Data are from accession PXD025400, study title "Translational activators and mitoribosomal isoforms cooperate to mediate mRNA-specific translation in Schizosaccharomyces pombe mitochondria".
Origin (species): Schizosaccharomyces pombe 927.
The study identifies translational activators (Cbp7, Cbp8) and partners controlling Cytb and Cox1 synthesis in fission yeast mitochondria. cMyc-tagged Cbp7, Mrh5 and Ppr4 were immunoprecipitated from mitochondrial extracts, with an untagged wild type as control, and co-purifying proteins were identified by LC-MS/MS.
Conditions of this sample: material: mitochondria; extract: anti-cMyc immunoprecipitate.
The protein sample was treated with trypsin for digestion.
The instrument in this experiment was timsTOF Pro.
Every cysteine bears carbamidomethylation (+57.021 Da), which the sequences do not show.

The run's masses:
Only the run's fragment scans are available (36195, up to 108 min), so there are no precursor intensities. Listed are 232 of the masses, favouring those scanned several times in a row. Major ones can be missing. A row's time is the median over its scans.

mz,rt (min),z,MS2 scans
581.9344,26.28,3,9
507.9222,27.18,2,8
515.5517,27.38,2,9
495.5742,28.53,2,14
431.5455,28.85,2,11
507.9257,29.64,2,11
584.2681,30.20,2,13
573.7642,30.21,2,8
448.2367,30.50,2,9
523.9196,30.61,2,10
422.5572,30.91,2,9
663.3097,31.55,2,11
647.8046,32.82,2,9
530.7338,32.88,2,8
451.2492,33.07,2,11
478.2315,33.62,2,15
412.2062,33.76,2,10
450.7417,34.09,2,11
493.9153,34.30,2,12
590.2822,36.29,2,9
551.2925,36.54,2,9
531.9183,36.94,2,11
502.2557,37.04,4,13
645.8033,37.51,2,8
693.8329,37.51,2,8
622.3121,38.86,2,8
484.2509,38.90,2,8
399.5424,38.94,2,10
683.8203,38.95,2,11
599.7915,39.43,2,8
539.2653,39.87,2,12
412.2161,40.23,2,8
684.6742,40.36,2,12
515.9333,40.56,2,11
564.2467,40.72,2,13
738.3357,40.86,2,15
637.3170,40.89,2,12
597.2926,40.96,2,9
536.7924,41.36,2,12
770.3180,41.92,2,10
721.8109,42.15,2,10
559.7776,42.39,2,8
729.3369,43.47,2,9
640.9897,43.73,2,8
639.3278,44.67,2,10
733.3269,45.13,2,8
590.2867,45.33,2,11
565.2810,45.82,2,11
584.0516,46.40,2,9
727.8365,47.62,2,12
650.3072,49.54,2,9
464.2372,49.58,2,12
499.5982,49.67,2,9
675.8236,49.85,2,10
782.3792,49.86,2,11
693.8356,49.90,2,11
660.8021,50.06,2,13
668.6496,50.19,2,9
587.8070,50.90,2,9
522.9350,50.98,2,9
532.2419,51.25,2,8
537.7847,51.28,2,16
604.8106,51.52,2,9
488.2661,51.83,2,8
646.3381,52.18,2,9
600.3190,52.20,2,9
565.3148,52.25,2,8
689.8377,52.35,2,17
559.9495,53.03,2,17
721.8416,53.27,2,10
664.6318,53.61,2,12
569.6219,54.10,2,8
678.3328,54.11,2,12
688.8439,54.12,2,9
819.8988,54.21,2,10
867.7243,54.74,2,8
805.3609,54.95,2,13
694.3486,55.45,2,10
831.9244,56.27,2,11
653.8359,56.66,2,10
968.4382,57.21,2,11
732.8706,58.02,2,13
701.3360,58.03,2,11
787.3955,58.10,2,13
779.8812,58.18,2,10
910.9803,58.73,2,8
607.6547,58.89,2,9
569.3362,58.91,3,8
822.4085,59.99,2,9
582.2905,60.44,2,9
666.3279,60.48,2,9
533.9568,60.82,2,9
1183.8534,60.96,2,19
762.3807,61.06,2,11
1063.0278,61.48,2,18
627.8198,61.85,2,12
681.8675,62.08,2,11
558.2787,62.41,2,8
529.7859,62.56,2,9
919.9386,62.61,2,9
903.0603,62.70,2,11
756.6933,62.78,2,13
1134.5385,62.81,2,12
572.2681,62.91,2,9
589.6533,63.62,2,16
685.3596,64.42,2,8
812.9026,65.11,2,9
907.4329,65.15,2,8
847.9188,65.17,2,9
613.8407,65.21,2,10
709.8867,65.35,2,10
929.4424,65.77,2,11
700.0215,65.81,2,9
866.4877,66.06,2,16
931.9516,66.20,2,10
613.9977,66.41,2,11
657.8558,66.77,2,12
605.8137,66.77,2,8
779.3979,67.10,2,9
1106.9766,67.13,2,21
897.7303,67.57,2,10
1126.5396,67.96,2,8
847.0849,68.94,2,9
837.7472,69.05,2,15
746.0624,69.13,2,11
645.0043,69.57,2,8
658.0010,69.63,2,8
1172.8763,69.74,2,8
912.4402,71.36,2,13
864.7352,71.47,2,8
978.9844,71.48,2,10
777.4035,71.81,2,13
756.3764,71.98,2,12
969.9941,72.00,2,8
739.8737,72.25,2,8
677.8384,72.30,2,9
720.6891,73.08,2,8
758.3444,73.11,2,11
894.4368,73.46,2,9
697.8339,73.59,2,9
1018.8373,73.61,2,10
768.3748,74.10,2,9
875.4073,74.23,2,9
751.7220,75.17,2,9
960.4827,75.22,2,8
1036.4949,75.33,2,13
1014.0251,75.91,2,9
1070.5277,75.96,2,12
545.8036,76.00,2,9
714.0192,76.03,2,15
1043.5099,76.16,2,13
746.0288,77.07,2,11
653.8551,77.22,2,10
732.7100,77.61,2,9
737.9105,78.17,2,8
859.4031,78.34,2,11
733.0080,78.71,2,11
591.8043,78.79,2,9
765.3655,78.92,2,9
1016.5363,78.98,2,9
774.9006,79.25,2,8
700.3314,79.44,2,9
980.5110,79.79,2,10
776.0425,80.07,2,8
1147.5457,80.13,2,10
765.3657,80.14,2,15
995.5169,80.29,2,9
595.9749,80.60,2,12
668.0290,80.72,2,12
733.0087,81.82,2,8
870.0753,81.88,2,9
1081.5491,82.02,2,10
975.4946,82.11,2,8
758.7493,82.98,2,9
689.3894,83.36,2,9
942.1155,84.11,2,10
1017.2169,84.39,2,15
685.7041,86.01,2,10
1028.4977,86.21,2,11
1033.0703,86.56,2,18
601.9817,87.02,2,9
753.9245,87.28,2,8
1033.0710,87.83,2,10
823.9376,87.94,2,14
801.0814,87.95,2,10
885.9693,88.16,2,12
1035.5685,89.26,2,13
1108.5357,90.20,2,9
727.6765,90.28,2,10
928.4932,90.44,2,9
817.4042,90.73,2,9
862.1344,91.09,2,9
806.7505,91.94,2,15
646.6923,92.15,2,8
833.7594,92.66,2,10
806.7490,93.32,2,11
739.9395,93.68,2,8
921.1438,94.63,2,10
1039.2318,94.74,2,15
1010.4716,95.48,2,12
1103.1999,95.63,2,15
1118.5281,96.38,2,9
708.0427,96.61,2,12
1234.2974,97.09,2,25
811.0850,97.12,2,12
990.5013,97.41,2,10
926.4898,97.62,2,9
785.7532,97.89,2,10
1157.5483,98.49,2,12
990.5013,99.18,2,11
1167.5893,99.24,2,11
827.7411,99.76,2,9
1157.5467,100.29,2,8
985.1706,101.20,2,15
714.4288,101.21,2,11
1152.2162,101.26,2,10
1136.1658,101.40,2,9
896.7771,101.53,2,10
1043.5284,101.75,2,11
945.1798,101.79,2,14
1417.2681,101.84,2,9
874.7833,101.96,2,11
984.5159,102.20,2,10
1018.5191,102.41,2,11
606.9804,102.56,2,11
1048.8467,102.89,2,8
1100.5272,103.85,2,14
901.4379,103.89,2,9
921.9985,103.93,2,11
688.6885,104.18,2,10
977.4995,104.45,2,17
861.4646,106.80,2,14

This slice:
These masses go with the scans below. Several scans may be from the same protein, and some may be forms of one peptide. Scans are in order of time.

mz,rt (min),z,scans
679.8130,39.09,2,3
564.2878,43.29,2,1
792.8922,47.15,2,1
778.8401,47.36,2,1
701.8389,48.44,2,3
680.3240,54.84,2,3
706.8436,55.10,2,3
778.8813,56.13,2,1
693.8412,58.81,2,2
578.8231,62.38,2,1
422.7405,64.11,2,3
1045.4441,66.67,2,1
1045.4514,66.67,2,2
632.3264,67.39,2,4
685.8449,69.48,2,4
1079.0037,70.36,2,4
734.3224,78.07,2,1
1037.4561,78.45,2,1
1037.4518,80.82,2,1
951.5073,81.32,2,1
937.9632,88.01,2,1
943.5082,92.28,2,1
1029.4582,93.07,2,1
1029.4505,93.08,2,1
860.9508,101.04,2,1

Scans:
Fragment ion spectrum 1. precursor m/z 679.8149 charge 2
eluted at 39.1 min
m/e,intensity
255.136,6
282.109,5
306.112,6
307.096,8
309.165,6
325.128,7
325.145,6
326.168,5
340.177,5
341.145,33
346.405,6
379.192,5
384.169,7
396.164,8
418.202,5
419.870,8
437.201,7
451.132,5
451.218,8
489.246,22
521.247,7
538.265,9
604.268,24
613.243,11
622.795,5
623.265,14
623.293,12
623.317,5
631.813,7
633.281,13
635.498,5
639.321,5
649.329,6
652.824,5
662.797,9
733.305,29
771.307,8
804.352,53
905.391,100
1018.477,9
Interpretation: NPELTAEDAENR
Match probability: 99%
Source protein: Uncharacterized protein C14G10.01 (SPCC14G10.01, O74414)
Annotated peaks:
905.39  y8
804.35  y7
341.15  b3
733.31  y6
604.27  y5
489.25  y4
1018.48  y9
437.20  b4-NH3
622.80  y11^2
418.20  y3

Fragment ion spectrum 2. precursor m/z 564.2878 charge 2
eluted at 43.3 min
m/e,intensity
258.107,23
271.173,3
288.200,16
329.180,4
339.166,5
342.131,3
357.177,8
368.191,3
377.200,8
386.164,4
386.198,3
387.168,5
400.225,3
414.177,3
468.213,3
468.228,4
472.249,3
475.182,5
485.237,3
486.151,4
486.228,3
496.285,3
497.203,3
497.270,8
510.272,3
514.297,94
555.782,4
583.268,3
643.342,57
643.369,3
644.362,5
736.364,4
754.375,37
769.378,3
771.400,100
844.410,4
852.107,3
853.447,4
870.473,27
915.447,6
Interpretation: none found

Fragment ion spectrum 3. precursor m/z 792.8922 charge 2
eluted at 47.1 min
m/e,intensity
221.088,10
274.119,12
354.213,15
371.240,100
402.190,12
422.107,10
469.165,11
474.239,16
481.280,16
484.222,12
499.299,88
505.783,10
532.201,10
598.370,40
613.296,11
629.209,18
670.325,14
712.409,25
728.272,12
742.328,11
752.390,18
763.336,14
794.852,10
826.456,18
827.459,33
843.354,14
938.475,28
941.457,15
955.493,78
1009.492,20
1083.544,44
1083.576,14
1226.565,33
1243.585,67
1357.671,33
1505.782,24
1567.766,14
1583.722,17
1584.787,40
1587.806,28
Interpretation: EVLCQENNVQPVR
Match probability: 99%
Source protein: Major serine/threonine-protein phosphatase PP2A-2 catalytic subunit (ppa2, P23636)
Annotated peaks:
371.24  y3
499.30  y4
955.49  y8
1243.59  y10
1083.54  y9
598.37  y5
1584.79  p
1226.57  y10-NH3
938.48  y8-NH3
712.41  y6
826.46  y7
354.21  y3-NH3
670.33  y11-NH3^2
484.22  b4-H2O
613.30  y10-H2O^2

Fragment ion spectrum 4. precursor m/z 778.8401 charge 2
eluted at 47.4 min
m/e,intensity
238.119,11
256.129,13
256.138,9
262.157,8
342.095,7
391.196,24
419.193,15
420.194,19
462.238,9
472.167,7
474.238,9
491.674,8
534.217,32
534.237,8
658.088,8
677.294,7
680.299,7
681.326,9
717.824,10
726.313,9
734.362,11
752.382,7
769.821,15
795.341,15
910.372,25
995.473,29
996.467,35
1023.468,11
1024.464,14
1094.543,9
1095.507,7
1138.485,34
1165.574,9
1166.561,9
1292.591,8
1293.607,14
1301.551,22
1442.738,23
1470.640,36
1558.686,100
Interpretation: SPAYDLDDSTETSR
Match probability: 90%
Source protein: Chromatin modification-related protein eaf6 (eaf6, O14240)
Annotated peaks:
1138.49  y10
534.22  b5
910.37  y8
391.20  a4
1301.55  y11
769.82  p-H2O^2
419.19  b4
795.34  y7
256.13  b3
238.12  b3-H2O
1023.47  y9
474.24  y4-H2O
726.31  y13-H2O^2

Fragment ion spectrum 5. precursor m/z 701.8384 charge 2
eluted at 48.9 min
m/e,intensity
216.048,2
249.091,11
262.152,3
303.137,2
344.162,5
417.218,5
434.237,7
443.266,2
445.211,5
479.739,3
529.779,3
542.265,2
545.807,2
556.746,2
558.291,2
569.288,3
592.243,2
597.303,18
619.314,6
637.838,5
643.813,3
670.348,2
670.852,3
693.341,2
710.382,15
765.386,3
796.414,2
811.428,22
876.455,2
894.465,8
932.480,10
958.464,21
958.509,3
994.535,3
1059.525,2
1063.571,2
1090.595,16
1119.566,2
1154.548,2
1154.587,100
Interpretation: TM[Oxidation]PVM[Oxidation]TIYTASR
Match probability: 99%
Source protein: Lanosterol 14-alpha demethylase erg11 (erg11, Q09736)
Annotated peaks:
1154.59  y10
811.43  y7
958.46  y8
597.30  y5
1090.60  y10-CH4SO
710.38  y6
249.09  b2
894.47  y8-CH4SO
434.24  y4
445.21  b4
417.22  a4
344.16  internal M[Oxidation]PV
262.15  y2
479.74  y8^2
569.29  y10-NH3^2
592.24  b5
558.29  internal PVM[Oxidation]TI

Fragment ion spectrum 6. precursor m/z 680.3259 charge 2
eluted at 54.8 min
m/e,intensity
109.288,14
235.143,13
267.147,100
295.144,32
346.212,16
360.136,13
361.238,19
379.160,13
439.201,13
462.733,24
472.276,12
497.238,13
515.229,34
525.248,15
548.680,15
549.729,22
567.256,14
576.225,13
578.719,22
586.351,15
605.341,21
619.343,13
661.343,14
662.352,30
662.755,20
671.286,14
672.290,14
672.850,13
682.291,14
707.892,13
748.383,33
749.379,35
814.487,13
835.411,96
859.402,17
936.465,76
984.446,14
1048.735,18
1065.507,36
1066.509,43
Interpretation: FFETSSGNELTK
Match probability: 99%
Source protein: Pre-mRNA-processing factor 19 (prp19, O14011)
Annotated peaks:
267.15  a2
835.41  y8
936.47  y9
1066.51  y10 isotope
1065.51  y10
748.38  y7
295.14  b2
361.24  y3
661.34  y6
472.28  y4-H2O

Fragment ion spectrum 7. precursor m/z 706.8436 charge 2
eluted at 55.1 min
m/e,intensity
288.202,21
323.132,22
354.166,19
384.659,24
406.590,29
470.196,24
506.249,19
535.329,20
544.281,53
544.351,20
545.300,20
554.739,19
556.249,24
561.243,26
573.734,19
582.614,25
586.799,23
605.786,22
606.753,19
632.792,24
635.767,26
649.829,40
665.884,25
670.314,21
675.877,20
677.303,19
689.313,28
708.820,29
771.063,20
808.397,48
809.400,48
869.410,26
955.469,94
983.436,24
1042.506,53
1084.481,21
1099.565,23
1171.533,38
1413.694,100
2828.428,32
Interpretation: LQESFTYPNASR
Match probability: 90%
Source protein: Probable sulfate permease C869.05c (SPAC869.05c, Q9URY8)
Annotated peaks:
955.47  y8
544.28  y5
1042.51  y9
809.40  y7 isotope
808.40  y7
1171.53  y10
689.31  b6-NH3
869.41  b7
354.17  b3-NH3

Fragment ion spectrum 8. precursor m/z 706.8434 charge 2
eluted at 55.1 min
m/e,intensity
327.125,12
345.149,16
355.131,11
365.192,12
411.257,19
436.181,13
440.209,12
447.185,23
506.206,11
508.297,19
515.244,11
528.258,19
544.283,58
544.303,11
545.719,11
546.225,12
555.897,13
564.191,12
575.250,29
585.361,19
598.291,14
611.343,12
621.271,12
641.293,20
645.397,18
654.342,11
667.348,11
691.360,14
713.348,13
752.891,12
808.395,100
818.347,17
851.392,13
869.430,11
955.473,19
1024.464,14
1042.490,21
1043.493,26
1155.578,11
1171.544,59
The same precursor as scan 7 and at about the same time. Recurring here: scan 7's y5, y7, y8, y9 and y10.
Interpretation: LQESFTYPNASR
Match probability: 90%
Source protein: Probable sulfate permease C869.05c (SPAC869.05c, Q9URY8)
Annotated peaks:
808.40  y7
1171.54  y10
544.28  y5
1043.49  y9 isotope
1042.49  y9
641.29  y11-H2O^2
955.47  y8
1024.46  y9-H2O
851.39  b7-H2O
440.21  b4-H2O

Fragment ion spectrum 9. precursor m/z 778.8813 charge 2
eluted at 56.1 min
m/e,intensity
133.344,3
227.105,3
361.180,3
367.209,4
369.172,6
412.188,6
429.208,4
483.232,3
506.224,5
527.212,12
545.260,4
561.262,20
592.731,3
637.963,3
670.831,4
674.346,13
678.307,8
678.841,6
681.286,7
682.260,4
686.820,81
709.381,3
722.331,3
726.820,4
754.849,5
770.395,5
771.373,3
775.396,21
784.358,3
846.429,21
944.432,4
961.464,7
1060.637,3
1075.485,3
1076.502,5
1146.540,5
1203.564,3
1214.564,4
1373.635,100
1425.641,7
Interpretation: LAPEANDATLGDVDR
Match probability: 99%
Source protein: Major serine/threonine-protein phosphatase PP2A-2 catalytic subunit (ppa2, P23636)
Annotated peaks:
686.82  y13^2
775.40  y7
846.43  y8
561.26  y5
674.35  y6
527.21  internal PEAND
678.31  y13-NH3^2
1425.64  y14-H2O
961.46  y9
1146.54  y11
944.43  y9-NH3
722.33  y14^2
1075.49  y10

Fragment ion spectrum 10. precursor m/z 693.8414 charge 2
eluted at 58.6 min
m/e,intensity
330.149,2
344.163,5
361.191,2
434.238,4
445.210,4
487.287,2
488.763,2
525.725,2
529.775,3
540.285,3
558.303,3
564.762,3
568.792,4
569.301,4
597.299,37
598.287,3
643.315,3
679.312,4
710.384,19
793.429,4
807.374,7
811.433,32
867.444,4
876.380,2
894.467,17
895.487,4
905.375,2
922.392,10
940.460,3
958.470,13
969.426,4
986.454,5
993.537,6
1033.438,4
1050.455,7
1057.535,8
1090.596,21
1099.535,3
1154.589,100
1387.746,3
Relative to scan 5, this peptide measures about 15.99 Da lighter. The peaks in common include that scan's y4, y5, y6, y7, y8 and y10.
Interpretation: TMPVM[Oxidation]TIYTASR
Match probability: 99%
Source protein: Lanosterol 14-alpha demethylase erg11 (erg11, Q09736)
Annotated peaks:
1154.59  y10
597.30  y5
811.43  y7
1090.60  y10-CH4SO
710.38  y6
894.47  y8-CH4SO
958.47  y8
1057.54  y9
993.54  y9-CH4SO
344.16  internal PVM[Oxidation]
445.21  internal PVM[Oxidation]T
434.24  y4
568.79  y10-H2O^2
793.43  y7-H2O
643.32  y11^2
940.46  y8-H2O
330.15  b3

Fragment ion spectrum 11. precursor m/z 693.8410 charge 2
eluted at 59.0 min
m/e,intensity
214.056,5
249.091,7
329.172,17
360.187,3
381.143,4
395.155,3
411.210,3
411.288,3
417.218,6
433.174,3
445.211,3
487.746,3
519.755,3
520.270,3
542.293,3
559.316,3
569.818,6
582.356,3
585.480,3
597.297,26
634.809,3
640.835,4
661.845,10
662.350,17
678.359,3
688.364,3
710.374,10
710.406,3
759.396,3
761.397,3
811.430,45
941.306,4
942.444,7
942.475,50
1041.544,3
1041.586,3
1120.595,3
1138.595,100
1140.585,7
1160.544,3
The same precursor as scan 10 and at about the same time. A modification may sit on another residue here, which would move the fragments between the two sites. Recurring here: that scan's y5, y6 and y7.
Interpretation: TM[Oxidation]PVMTIYTASR
Match probability: 99%
Source protein: Lanosterol 14-alpha demethylase erg11 (erg11, Q09736)
Annotated peaks:
1138.60  y10
942.48  y8
811.43  y7
597.30  y5
661.85  p-CH4SO^2
710.37  y6
249.09  b2
417.22  a4
1120.60  y10-H2O
1041.54  y9
634.81  y11-NH3^2
445.21  b4

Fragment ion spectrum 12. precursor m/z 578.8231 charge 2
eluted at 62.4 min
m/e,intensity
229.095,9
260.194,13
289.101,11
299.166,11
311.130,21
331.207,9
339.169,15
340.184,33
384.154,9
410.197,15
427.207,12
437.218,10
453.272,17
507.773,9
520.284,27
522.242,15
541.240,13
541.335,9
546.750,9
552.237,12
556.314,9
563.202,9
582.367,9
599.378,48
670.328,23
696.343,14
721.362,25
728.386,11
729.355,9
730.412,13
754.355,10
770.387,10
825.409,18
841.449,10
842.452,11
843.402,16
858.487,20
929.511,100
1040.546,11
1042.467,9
Interpretation: VQAQMPLELK
Match probability: 99%
Source protein: Uncharacterized protein C14G10.01 (SPCC14G10.01, O74414)
Annotated peaks:
929.51  y8
599.38  y5
340.18  internal PLE
520.28  y9-H2O^2
858.49  y7
453.27  internal PLEL
410.20  b4-NH3
260.19  y2
541.24  b5-NH3
730.41  y6
299.17  b3
842.45  y7-NH3 isotope
1040.55  y9-NH3
841.45  y7-NH3

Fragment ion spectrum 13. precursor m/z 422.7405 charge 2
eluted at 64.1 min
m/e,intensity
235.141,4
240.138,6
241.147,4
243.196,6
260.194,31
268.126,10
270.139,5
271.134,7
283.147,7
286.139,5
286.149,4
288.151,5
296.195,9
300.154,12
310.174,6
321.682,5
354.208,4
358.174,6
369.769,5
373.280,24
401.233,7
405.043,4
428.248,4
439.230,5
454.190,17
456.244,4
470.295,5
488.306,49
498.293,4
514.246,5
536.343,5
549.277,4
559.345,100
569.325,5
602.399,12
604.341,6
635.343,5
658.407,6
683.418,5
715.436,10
Interpretation: EGVADLLK
Match probability: 99%
Source protein: Lanosterol 14-alpha demethylase erg11 (erg11, Q09736)
Annotated peaks:
559.35  y5
488.31  y4
260.19  y2
373.28  y3
454.19  b5-H2O
300.15  internal ADL
715.44  y7
268.13  b3-H2O
658.41  y6
286.14  b3
470.30  y4-H2O

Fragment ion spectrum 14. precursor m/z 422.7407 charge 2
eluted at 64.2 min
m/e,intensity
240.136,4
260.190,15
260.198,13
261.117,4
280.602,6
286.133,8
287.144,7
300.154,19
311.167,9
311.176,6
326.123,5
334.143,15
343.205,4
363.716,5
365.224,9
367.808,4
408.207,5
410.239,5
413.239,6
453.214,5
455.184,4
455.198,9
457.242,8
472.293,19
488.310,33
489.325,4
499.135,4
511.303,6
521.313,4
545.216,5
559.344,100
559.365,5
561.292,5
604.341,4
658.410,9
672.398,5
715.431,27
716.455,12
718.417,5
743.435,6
The same precursor as scan 13 and at about the same time. Recurring here: that scan's y2, y4, y5, y6 and y7.
Interpretation: EGVADLLK
Match probability: 99%
Source protein: Lanosterol 14-alpha demethylase erg11 (erg11, Q09736)
Annotated peaks:
559.34  y5
488.31  y4
715.43  y7
300.15  internal ADL
260.20  y2
658.41  y6
413.24  internal ADLL

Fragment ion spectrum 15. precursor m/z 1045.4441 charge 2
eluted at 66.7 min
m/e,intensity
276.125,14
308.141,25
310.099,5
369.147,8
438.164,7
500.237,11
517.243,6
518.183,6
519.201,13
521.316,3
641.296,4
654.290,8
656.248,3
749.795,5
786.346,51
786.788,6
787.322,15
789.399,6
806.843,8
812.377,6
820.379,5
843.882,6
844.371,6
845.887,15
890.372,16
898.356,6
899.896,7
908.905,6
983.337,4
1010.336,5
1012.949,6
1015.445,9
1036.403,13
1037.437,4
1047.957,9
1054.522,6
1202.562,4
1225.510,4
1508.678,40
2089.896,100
Interpretation: SSTENPGTDM[Oxidation]IWTLM[Oxidation]SCK
Match probability: 60%
Source protein: Lanosterol 14-alpha demethylase erg11 (erg11, Q09736), if the peptide is right
Annotated peaks:
786.35  y13^2
519.20  b5
1036.40  b10
654.29  y5
1054.52  y8
656.25  b7-NH3

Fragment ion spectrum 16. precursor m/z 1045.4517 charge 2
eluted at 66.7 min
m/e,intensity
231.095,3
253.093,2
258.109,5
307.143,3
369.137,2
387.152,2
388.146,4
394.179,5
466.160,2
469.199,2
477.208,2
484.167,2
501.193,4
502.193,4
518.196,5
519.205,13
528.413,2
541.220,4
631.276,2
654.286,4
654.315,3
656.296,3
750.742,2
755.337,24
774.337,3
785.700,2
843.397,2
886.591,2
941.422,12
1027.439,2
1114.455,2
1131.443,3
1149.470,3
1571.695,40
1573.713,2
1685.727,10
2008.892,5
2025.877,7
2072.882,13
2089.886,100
Interpretation: SSTENPGTDM[Oxidation]IWTLM[Oxidation]SCK
Match probability: 99%
Source protein: Lanosterol 14-alpha demethylase erg11 (erg11, Q09736)
Annotated peaks:
2089.89  p
1571.70  y13
755.34  y6
519.21  b5
941.42  y7
1685.73  y14
394.18  y3
258.11  b3-H2O
541.22  y4
654.29  y5
501.19  b5-H2O
307.14  y2
774.34  b8
1131.44  b11-H2O
1149.47  b11
631.28  internal PGTDM[Oxidation]I
387.15  b4-H2O

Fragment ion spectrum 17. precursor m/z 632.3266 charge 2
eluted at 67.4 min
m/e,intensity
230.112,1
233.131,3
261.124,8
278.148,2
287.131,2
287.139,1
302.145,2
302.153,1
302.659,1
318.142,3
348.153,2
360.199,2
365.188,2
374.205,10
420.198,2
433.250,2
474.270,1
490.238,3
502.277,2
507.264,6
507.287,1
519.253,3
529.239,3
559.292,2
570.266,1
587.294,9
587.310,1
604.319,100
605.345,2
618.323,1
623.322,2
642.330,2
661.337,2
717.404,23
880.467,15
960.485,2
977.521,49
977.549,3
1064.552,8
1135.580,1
Interpretation: GAASPYLPFGAGR
Match probability: 99%
Source protein: Lanosterol 14-alpha demethylase erg11 (erg11, Q09736)
Annotated peaks:
604.32  y6
977.52  y9
717.40  y7
880.47  y8
374.21  internal PYL
587.29  y6-NH3
261.12  internal PY
1064.55  y10
507.26  y5
529.24  b6-H2O
490.24  y5-NH3
623.32  p-H2O^2
960.49  y9-NH3
642.33  b7-H2O
360.20  y4
559.29  y11-H2O^2
348.15  internal SPY
1135.58  y11
230.11  internal AAS
287.14  b4

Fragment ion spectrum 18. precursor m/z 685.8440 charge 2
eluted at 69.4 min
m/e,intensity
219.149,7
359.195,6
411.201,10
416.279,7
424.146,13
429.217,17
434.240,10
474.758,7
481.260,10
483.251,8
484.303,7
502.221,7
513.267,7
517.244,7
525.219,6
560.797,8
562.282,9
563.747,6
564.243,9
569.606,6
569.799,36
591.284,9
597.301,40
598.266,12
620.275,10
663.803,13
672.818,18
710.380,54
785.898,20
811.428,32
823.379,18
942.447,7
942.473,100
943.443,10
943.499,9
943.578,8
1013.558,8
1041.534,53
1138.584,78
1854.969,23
Compared with scan 11, the neutral mass is about 15.99 Da lighter. Shared peaks include that scan's y5, y6, y7, y8, y9 and y10. Shifted by that mass: that scan's b4 to 429.22.
Interpretation: TMPVMTIYTASR
Match probability: 99%
Source protein: Lanosterol 14-alpha demethylase erg11 (erg11, Q09736)
Annotated peaks:
942.47  y8
1138.58  y10
710.38  y6
1041.53  y9
597.30  y5
569.80  y10^2
811.43  y7
429.22  b4
411.20  b4-H2O
434.24  y4
560.80  y10-H2O^2

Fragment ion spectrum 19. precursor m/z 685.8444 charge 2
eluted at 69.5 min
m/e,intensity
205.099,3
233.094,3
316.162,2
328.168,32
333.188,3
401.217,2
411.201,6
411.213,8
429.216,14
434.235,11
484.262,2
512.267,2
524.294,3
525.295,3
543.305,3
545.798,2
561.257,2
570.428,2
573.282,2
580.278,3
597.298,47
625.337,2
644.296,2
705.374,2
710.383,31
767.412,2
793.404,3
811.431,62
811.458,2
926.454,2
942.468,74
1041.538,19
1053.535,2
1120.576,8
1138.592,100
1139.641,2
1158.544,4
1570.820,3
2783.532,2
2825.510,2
The same precursor as scan 18 and at about the same time. The peaks in common include scan 18's b4, y4, y5, y6, y7, y8, y9 and y10.
Interpretation: TMPVMTIYTASR
Match probability: 99%
Source protein: Lanosterol 14-alpha demethylase erg11 (erg11, Q09736)
Annotated peaks:
1138.59  y10
942.47  y8
811.43  y7
597.30  y5
328.17  internal MPV
710.38  y6
1041.54  y9
429.22  b4
434.24  y4
1120.58  y10-H2O
411.20  b4-H2O
233.09  b2
580.28  y5-NH3
205.10  a2
333.19  y3
512.27  y9-H2O^2
316.16  y3-NH3

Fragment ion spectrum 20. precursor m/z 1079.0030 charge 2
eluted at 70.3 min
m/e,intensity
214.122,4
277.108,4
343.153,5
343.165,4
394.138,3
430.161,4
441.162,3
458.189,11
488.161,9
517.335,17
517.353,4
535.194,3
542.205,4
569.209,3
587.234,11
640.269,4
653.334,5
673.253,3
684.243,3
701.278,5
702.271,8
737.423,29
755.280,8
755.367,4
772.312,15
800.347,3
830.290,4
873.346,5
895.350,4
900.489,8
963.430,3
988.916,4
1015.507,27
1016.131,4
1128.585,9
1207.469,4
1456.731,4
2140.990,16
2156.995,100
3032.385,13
Interpretation: VNEDENAEQIDYGYGLVTK
Match probability: 99%
Source protein: Lanosterol 14-alpha demethylase erg11 (erg11, Q09736)
Annotated peaks:
2157.00  p
737.42  y7
1015.51  y9
517.34  y5
772.31  b7
587.23  b5
458.19  b4
1128.59  y10
488.16  internal NEDE
755.28  b7-NH3
900.49  y8
701.28  b6
430.16  internal DENA
343.17  b3
214.12  b2
1456.73  y13
441.16  b4-NH3
963.43  y17-H2O^2
569.21  b5-H2O
684.24  b6-NH3

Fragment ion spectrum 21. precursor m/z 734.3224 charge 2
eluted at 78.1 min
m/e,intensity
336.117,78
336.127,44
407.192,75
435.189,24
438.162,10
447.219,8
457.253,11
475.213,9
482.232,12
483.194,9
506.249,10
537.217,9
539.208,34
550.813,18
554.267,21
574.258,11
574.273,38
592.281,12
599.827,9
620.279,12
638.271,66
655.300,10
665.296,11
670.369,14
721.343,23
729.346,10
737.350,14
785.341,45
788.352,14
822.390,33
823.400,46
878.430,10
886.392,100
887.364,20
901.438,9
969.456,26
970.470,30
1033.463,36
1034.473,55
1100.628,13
Interpretation: YGDVFTFVCM[Oxidation]GR
Match probability: 99%
Source protein: Lanosterol 14-alpha demethylase erg11 (erg11, Q09736)
Annotated peaks:
886.39  y7
336.12  b3
407.19  a4
638.27  y5
785.34  y6
574.27  y5-CH4SO
1033.46  y8
539.21  y4
822.39  y7-CH4SO
969.46  y8-CH4SO
435.19  b4
721.34  y6-CH4SO
665.30  b6-H2O

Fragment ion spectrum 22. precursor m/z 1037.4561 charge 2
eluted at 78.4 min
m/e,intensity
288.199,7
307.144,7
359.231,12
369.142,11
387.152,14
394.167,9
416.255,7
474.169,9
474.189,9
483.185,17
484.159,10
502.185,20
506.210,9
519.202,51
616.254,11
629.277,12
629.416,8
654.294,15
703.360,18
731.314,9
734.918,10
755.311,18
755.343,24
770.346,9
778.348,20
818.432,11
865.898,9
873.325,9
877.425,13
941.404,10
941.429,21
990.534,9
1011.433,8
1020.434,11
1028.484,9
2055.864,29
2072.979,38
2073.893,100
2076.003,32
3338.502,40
Compared with scan 16, this peptide measures about 15.99 Da lighter. The peaks in common include that scan's b5, y2, y5, y6 and y7.
Interpretation: SSTENPGTDMIWTLM[Oxidation]SCK
Match probability: 90%
Source protein: Lanosterol 14-alpha demethylase erg11 (erg11, Q09736)
Annotated peaks:
2073.89  p
519.20  b5
755.34  y6
941.43  y7
502.19  b5-NH3
778.35  y13^2
654.29  y5
387.15  b4-H2O
877.43  y7-CH4SO
616.25  b6
941.40  y16-H2O^2
307.14  y2

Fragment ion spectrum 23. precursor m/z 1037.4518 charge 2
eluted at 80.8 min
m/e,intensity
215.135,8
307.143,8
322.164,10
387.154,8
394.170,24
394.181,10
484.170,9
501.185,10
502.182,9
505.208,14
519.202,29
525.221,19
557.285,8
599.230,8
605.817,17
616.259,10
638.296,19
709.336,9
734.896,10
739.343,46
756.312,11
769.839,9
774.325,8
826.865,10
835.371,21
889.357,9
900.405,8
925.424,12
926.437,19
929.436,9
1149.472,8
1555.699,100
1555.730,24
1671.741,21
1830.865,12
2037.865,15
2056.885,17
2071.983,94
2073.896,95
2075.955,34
The same precursor as scan 22, but 2 min later. A modification may sit on another residue here, which would move the fragments between the two sites. The peaks in common include that scan's b5, b6 and y2.
Interpretation: SSTENPGTDM[Oxidation]IWTLMSCK
Match probability: 99%
Source protein: Lanosterol 14-alpha demethylase erg11 (erg11, Q09736)
Annotated peaks:
1555.70  y13
2073.90  p
739.34  y6
519.20  b5
835.37  y14^2
638.30  y5
525.22  y4
925.42  y7
756.31  b8-H2O
826.87  y14-NH3^2
616.26  b6
394.18  y3
501.19  b5-H2O
502.18  b5-NH3
889.36  b9
769.84  y13-NH3^2
1149.47  b11
307.14  y2
387.15  b4-H2O
774.33  b8
599.23  b6-NH3

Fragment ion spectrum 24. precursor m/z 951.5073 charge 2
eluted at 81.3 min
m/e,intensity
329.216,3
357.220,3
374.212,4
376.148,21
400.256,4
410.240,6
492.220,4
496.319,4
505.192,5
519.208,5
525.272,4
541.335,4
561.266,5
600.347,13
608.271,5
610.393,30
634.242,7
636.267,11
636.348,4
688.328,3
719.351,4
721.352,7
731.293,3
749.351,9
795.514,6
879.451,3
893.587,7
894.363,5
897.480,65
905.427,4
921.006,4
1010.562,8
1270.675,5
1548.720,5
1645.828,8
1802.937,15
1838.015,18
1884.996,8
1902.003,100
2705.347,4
Interpretation: VPNVDYSSM[Oxidation]VALPLGPVK
Match probability: 90%
Source protein: Lanosterol 14-alpha demethylase erg11 (erg11, Q09736)
Annotated peaks:
1902.00  p
610.39  y6
1802.94  y17
893.59  y9
410.24  b4
400.26  y4
525.27  b5
496.32  y5-NH3
688.33  b6
Probable second peptide in the scan: SAVVLADQNVWNICANK [z=2] - y4 492.22, b6 541.34, y6 719.35, y7 905.43

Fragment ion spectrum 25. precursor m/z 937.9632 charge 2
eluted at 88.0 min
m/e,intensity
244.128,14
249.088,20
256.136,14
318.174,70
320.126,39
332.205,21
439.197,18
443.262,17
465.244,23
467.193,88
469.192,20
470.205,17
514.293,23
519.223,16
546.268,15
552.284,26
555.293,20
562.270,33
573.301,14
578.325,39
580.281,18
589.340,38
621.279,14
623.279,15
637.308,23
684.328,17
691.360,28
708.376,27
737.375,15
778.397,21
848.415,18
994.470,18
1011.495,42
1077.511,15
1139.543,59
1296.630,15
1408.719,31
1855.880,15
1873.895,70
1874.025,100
Interpretation: M[Oxidation]TAFLGVQGNDFLFNGK
Match probability: 99%
Source protein: Lanosterol 14-alpha demethylase erg11 (erg11, Q09736)
Annotated peaks:
467.19  b4
318.17  y3
1139.54  y10
1011.50  y9
578.33  y5
320.13  b3
562.27  b5-H2O
1408.72  y13
708.38  y6-NH3
552.28  a5
465.24  y4
637.31  b6
778.40  y14^2
249.09  b2
580.28  b5
994.47  y9-NH3
439.20  a4
573.30  b6-CH4SO

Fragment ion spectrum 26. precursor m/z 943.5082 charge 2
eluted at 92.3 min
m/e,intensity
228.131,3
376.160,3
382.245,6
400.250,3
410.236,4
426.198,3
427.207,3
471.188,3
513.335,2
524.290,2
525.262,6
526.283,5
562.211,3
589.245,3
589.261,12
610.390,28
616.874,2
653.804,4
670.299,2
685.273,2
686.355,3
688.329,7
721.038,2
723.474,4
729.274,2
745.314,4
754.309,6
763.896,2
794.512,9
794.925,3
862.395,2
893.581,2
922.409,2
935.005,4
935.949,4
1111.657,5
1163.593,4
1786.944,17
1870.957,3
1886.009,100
Compared with scan 24, this peptide measures about 16.00 Da lighter. The peaks in common include that scan's b4, b5, b6, y4, y6 and y9. Moved by the same mass: scan 24's y17 to 1786.94.
Interpretation: VPNVDYSSMVALPLGPVK
Match probability: 99%
Source protein: Lanosterol 14-alpha demethylase erg11 (erg11, Q09736)
Annotated peaks:
1886.01  p
610.39  y6
1786.94  y17
589.26  internal PNVDY
794.51  y8
688.33  b6
525.26  b5
382.25  y4-H2O
1111.66  y11
935.01  p-NH3^2
410.24  b4
723.47  y7
400.25  y4
426.20  internal PNVD
513.34  y5
893.58  y9
862.40  b8

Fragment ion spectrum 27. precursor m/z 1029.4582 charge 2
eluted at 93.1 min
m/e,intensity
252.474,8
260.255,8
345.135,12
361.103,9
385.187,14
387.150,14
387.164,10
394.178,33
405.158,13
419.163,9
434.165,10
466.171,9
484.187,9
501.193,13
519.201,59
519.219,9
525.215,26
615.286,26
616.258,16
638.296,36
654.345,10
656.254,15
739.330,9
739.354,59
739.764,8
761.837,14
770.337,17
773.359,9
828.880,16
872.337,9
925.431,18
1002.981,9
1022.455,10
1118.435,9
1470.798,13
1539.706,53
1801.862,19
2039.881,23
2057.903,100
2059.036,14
Compared with scan 23, the neutral mass is about 15.99 Da lighter. Recurring here: that scan's b5, b6, y3, y4, y5, y6 and y7. Moved by the same mass: scan 23's y13 to 1539.71.
Interpretation: SSTENPGTDMIWTLMSCK
Match probability: 90%
Source protein: Lanosterol 14-alpha demethylase erg11 (erg11, Q09736)
Annotated peaks:
2057.90  p
739.35  y6
519.20  b5
1539.71  y13
638.30  y5
394.18  y3
525.22  y4
925.43  y7
616.26  b6
656.25  b7-NH3
761.84  y13-NH3^2
387.15  b4-H2O
501.19  b5-H2O
405.16  b4
872.34  b9-NH3

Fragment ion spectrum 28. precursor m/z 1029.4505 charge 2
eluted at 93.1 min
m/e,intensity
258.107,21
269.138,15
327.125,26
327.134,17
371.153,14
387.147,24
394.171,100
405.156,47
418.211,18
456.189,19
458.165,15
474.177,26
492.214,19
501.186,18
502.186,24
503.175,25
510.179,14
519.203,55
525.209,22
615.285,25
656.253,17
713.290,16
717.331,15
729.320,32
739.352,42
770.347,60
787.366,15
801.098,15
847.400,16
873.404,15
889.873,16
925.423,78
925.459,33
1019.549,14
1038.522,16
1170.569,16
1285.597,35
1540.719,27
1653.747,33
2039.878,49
Same precursor as scan 27 and at about the same time. The peaks in common include scan 27's b4, b5, y3, y4, y6 and y7.
Interpretation: SSTENPGTDMIWTLMSCK
Match probability: 90%
Source protein: Lanosterol 14-alpha demethylase erg11 (erg11, Q09736)
Annotated peaks:
394.17  y3
925.42  y7
770.35  y13^2
519.20  b5
405.16  b4
739.35  y6
1653.75  y14
387.15  b4-H2O
502.19  b5-NH3
525.21  y4
258.11  b3-H2O
501.19  b5-H2O
656.25  b7-NH3
1038.52  y8
371.15  internal PGTD

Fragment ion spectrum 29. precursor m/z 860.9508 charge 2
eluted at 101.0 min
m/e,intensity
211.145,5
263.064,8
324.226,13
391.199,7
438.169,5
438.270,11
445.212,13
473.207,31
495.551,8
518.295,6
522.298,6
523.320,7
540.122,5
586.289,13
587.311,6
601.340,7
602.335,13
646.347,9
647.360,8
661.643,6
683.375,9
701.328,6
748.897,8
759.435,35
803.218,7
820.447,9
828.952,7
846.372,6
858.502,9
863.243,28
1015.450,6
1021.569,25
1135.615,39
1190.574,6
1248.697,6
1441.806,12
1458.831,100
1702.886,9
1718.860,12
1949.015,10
Interpretation: DM[Oxidation]PLLNYVIQETLR
Match probability: 99%
Source protein: Lanosterol 14-alpha demethylase erg11 (erg11, Q09736)
Annotated peaks:
1458.83  y12
1135.62  y9
759.44  y6
473.21  b4
1021.57  y8
445.21  a4
586.29  b5
324.23  internal PLL
1441.81  y12-NH3
438.27  internal PLLN
858.50  y7
646.35  y5
263.06  b2
828.95  p-CH4SO^2
391.20  internal LNY
518.30  y4
1248.70  y10
846.37  b7-NH3
211.15  internal PL

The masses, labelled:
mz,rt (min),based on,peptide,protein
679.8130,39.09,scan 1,NPELTAEDAENR,SPCC14G10.01
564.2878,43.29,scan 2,not assigned,-
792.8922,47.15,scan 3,EVLCQENNVQPVR,ppa2
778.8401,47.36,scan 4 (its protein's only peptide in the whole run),SPAYDLDDSTETSR,eaf6 (rests on one peptide)
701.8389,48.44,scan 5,TM[Oxidation]PVM[Oxidation]TIYTASR,erg11
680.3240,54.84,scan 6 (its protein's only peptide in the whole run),FFETSSGNELTK,prp19 (rests on one peptide)
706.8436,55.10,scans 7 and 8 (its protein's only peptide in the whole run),LQESFTYPNASR,SPAC869.05c (rests on one peptide)
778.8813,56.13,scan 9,LAPEANDATLGDVDR,ppa2
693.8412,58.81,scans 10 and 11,TMPVM[Oxidation]TIYTASR,erg11
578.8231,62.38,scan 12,VQAQMPLELK,SPCC14G10.01
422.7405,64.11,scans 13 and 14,EGVADLLK,erg11
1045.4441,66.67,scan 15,SSTENPGTDM[Oxidation]IWTLM[Oxidation]SCK (uncertain),"erg11, if the peptide is right"
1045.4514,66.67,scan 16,SSTENPGTDM[Oxidation]IWTLM[Oxidation]SCK,erg11
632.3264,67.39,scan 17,GAASPYLPFGAGR,erg11
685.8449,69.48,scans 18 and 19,TMPVMTIYTASR,erg11
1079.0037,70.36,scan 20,VNEDENAEQIDYGYGLVTK,erg11
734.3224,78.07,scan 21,YGDVFTFVCM[Oxidation]GR,erg11
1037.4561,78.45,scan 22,SSTENPGTDMIWTLM[Oxidation]SCK,erg11
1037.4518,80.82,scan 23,SSTENPGTDM[Oxidation]IWTLMSCK,erg11
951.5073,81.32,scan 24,VPNVDYSSM[Oxidation]VALPLGPVK,erg11
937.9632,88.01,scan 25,M[Oxidation]TAFLGVQGNDFLFNGK,erg11
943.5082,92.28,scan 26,VPNVDYSSMVALPLGPVK,erg11
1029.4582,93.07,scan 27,SSTENPGTDMIWTLMSCK,erg11
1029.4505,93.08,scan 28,SSTENPGTDMIWTLMSCK,erg11
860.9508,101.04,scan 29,DM[Oxidation]PLLNYVIQETLR,erg11

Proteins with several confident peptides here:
- Scans 1 and 12: 2 peptides of Uncharacterized protein C14G10.01 (SPCC14G10.01, O74414). These scans cover residues 148-169 of its 236 residues.
- Scans 3 and 9: 2 peptides of Major serine/threonine-protein phosphatase PP2A-2 catalytic subunit (ppa2, P23636). These scans cover residues 11-25 and 50-62 of its 322 residues.
- Scans 5, 10, 11, 13, 14, 16, 17, 18, 19, 20, 21, 22, 23, 24, 25, 26, 27, 28 and 29: 9 peptides of Lanosterol 14-alpha demethylase erg11 (erg11, Q09736). These scans cover residues 64-75, 77-93, 166-185, 249-266, 335-348, 408-439 and 471-488 of its 495 residues. Scan 15 may belong here too.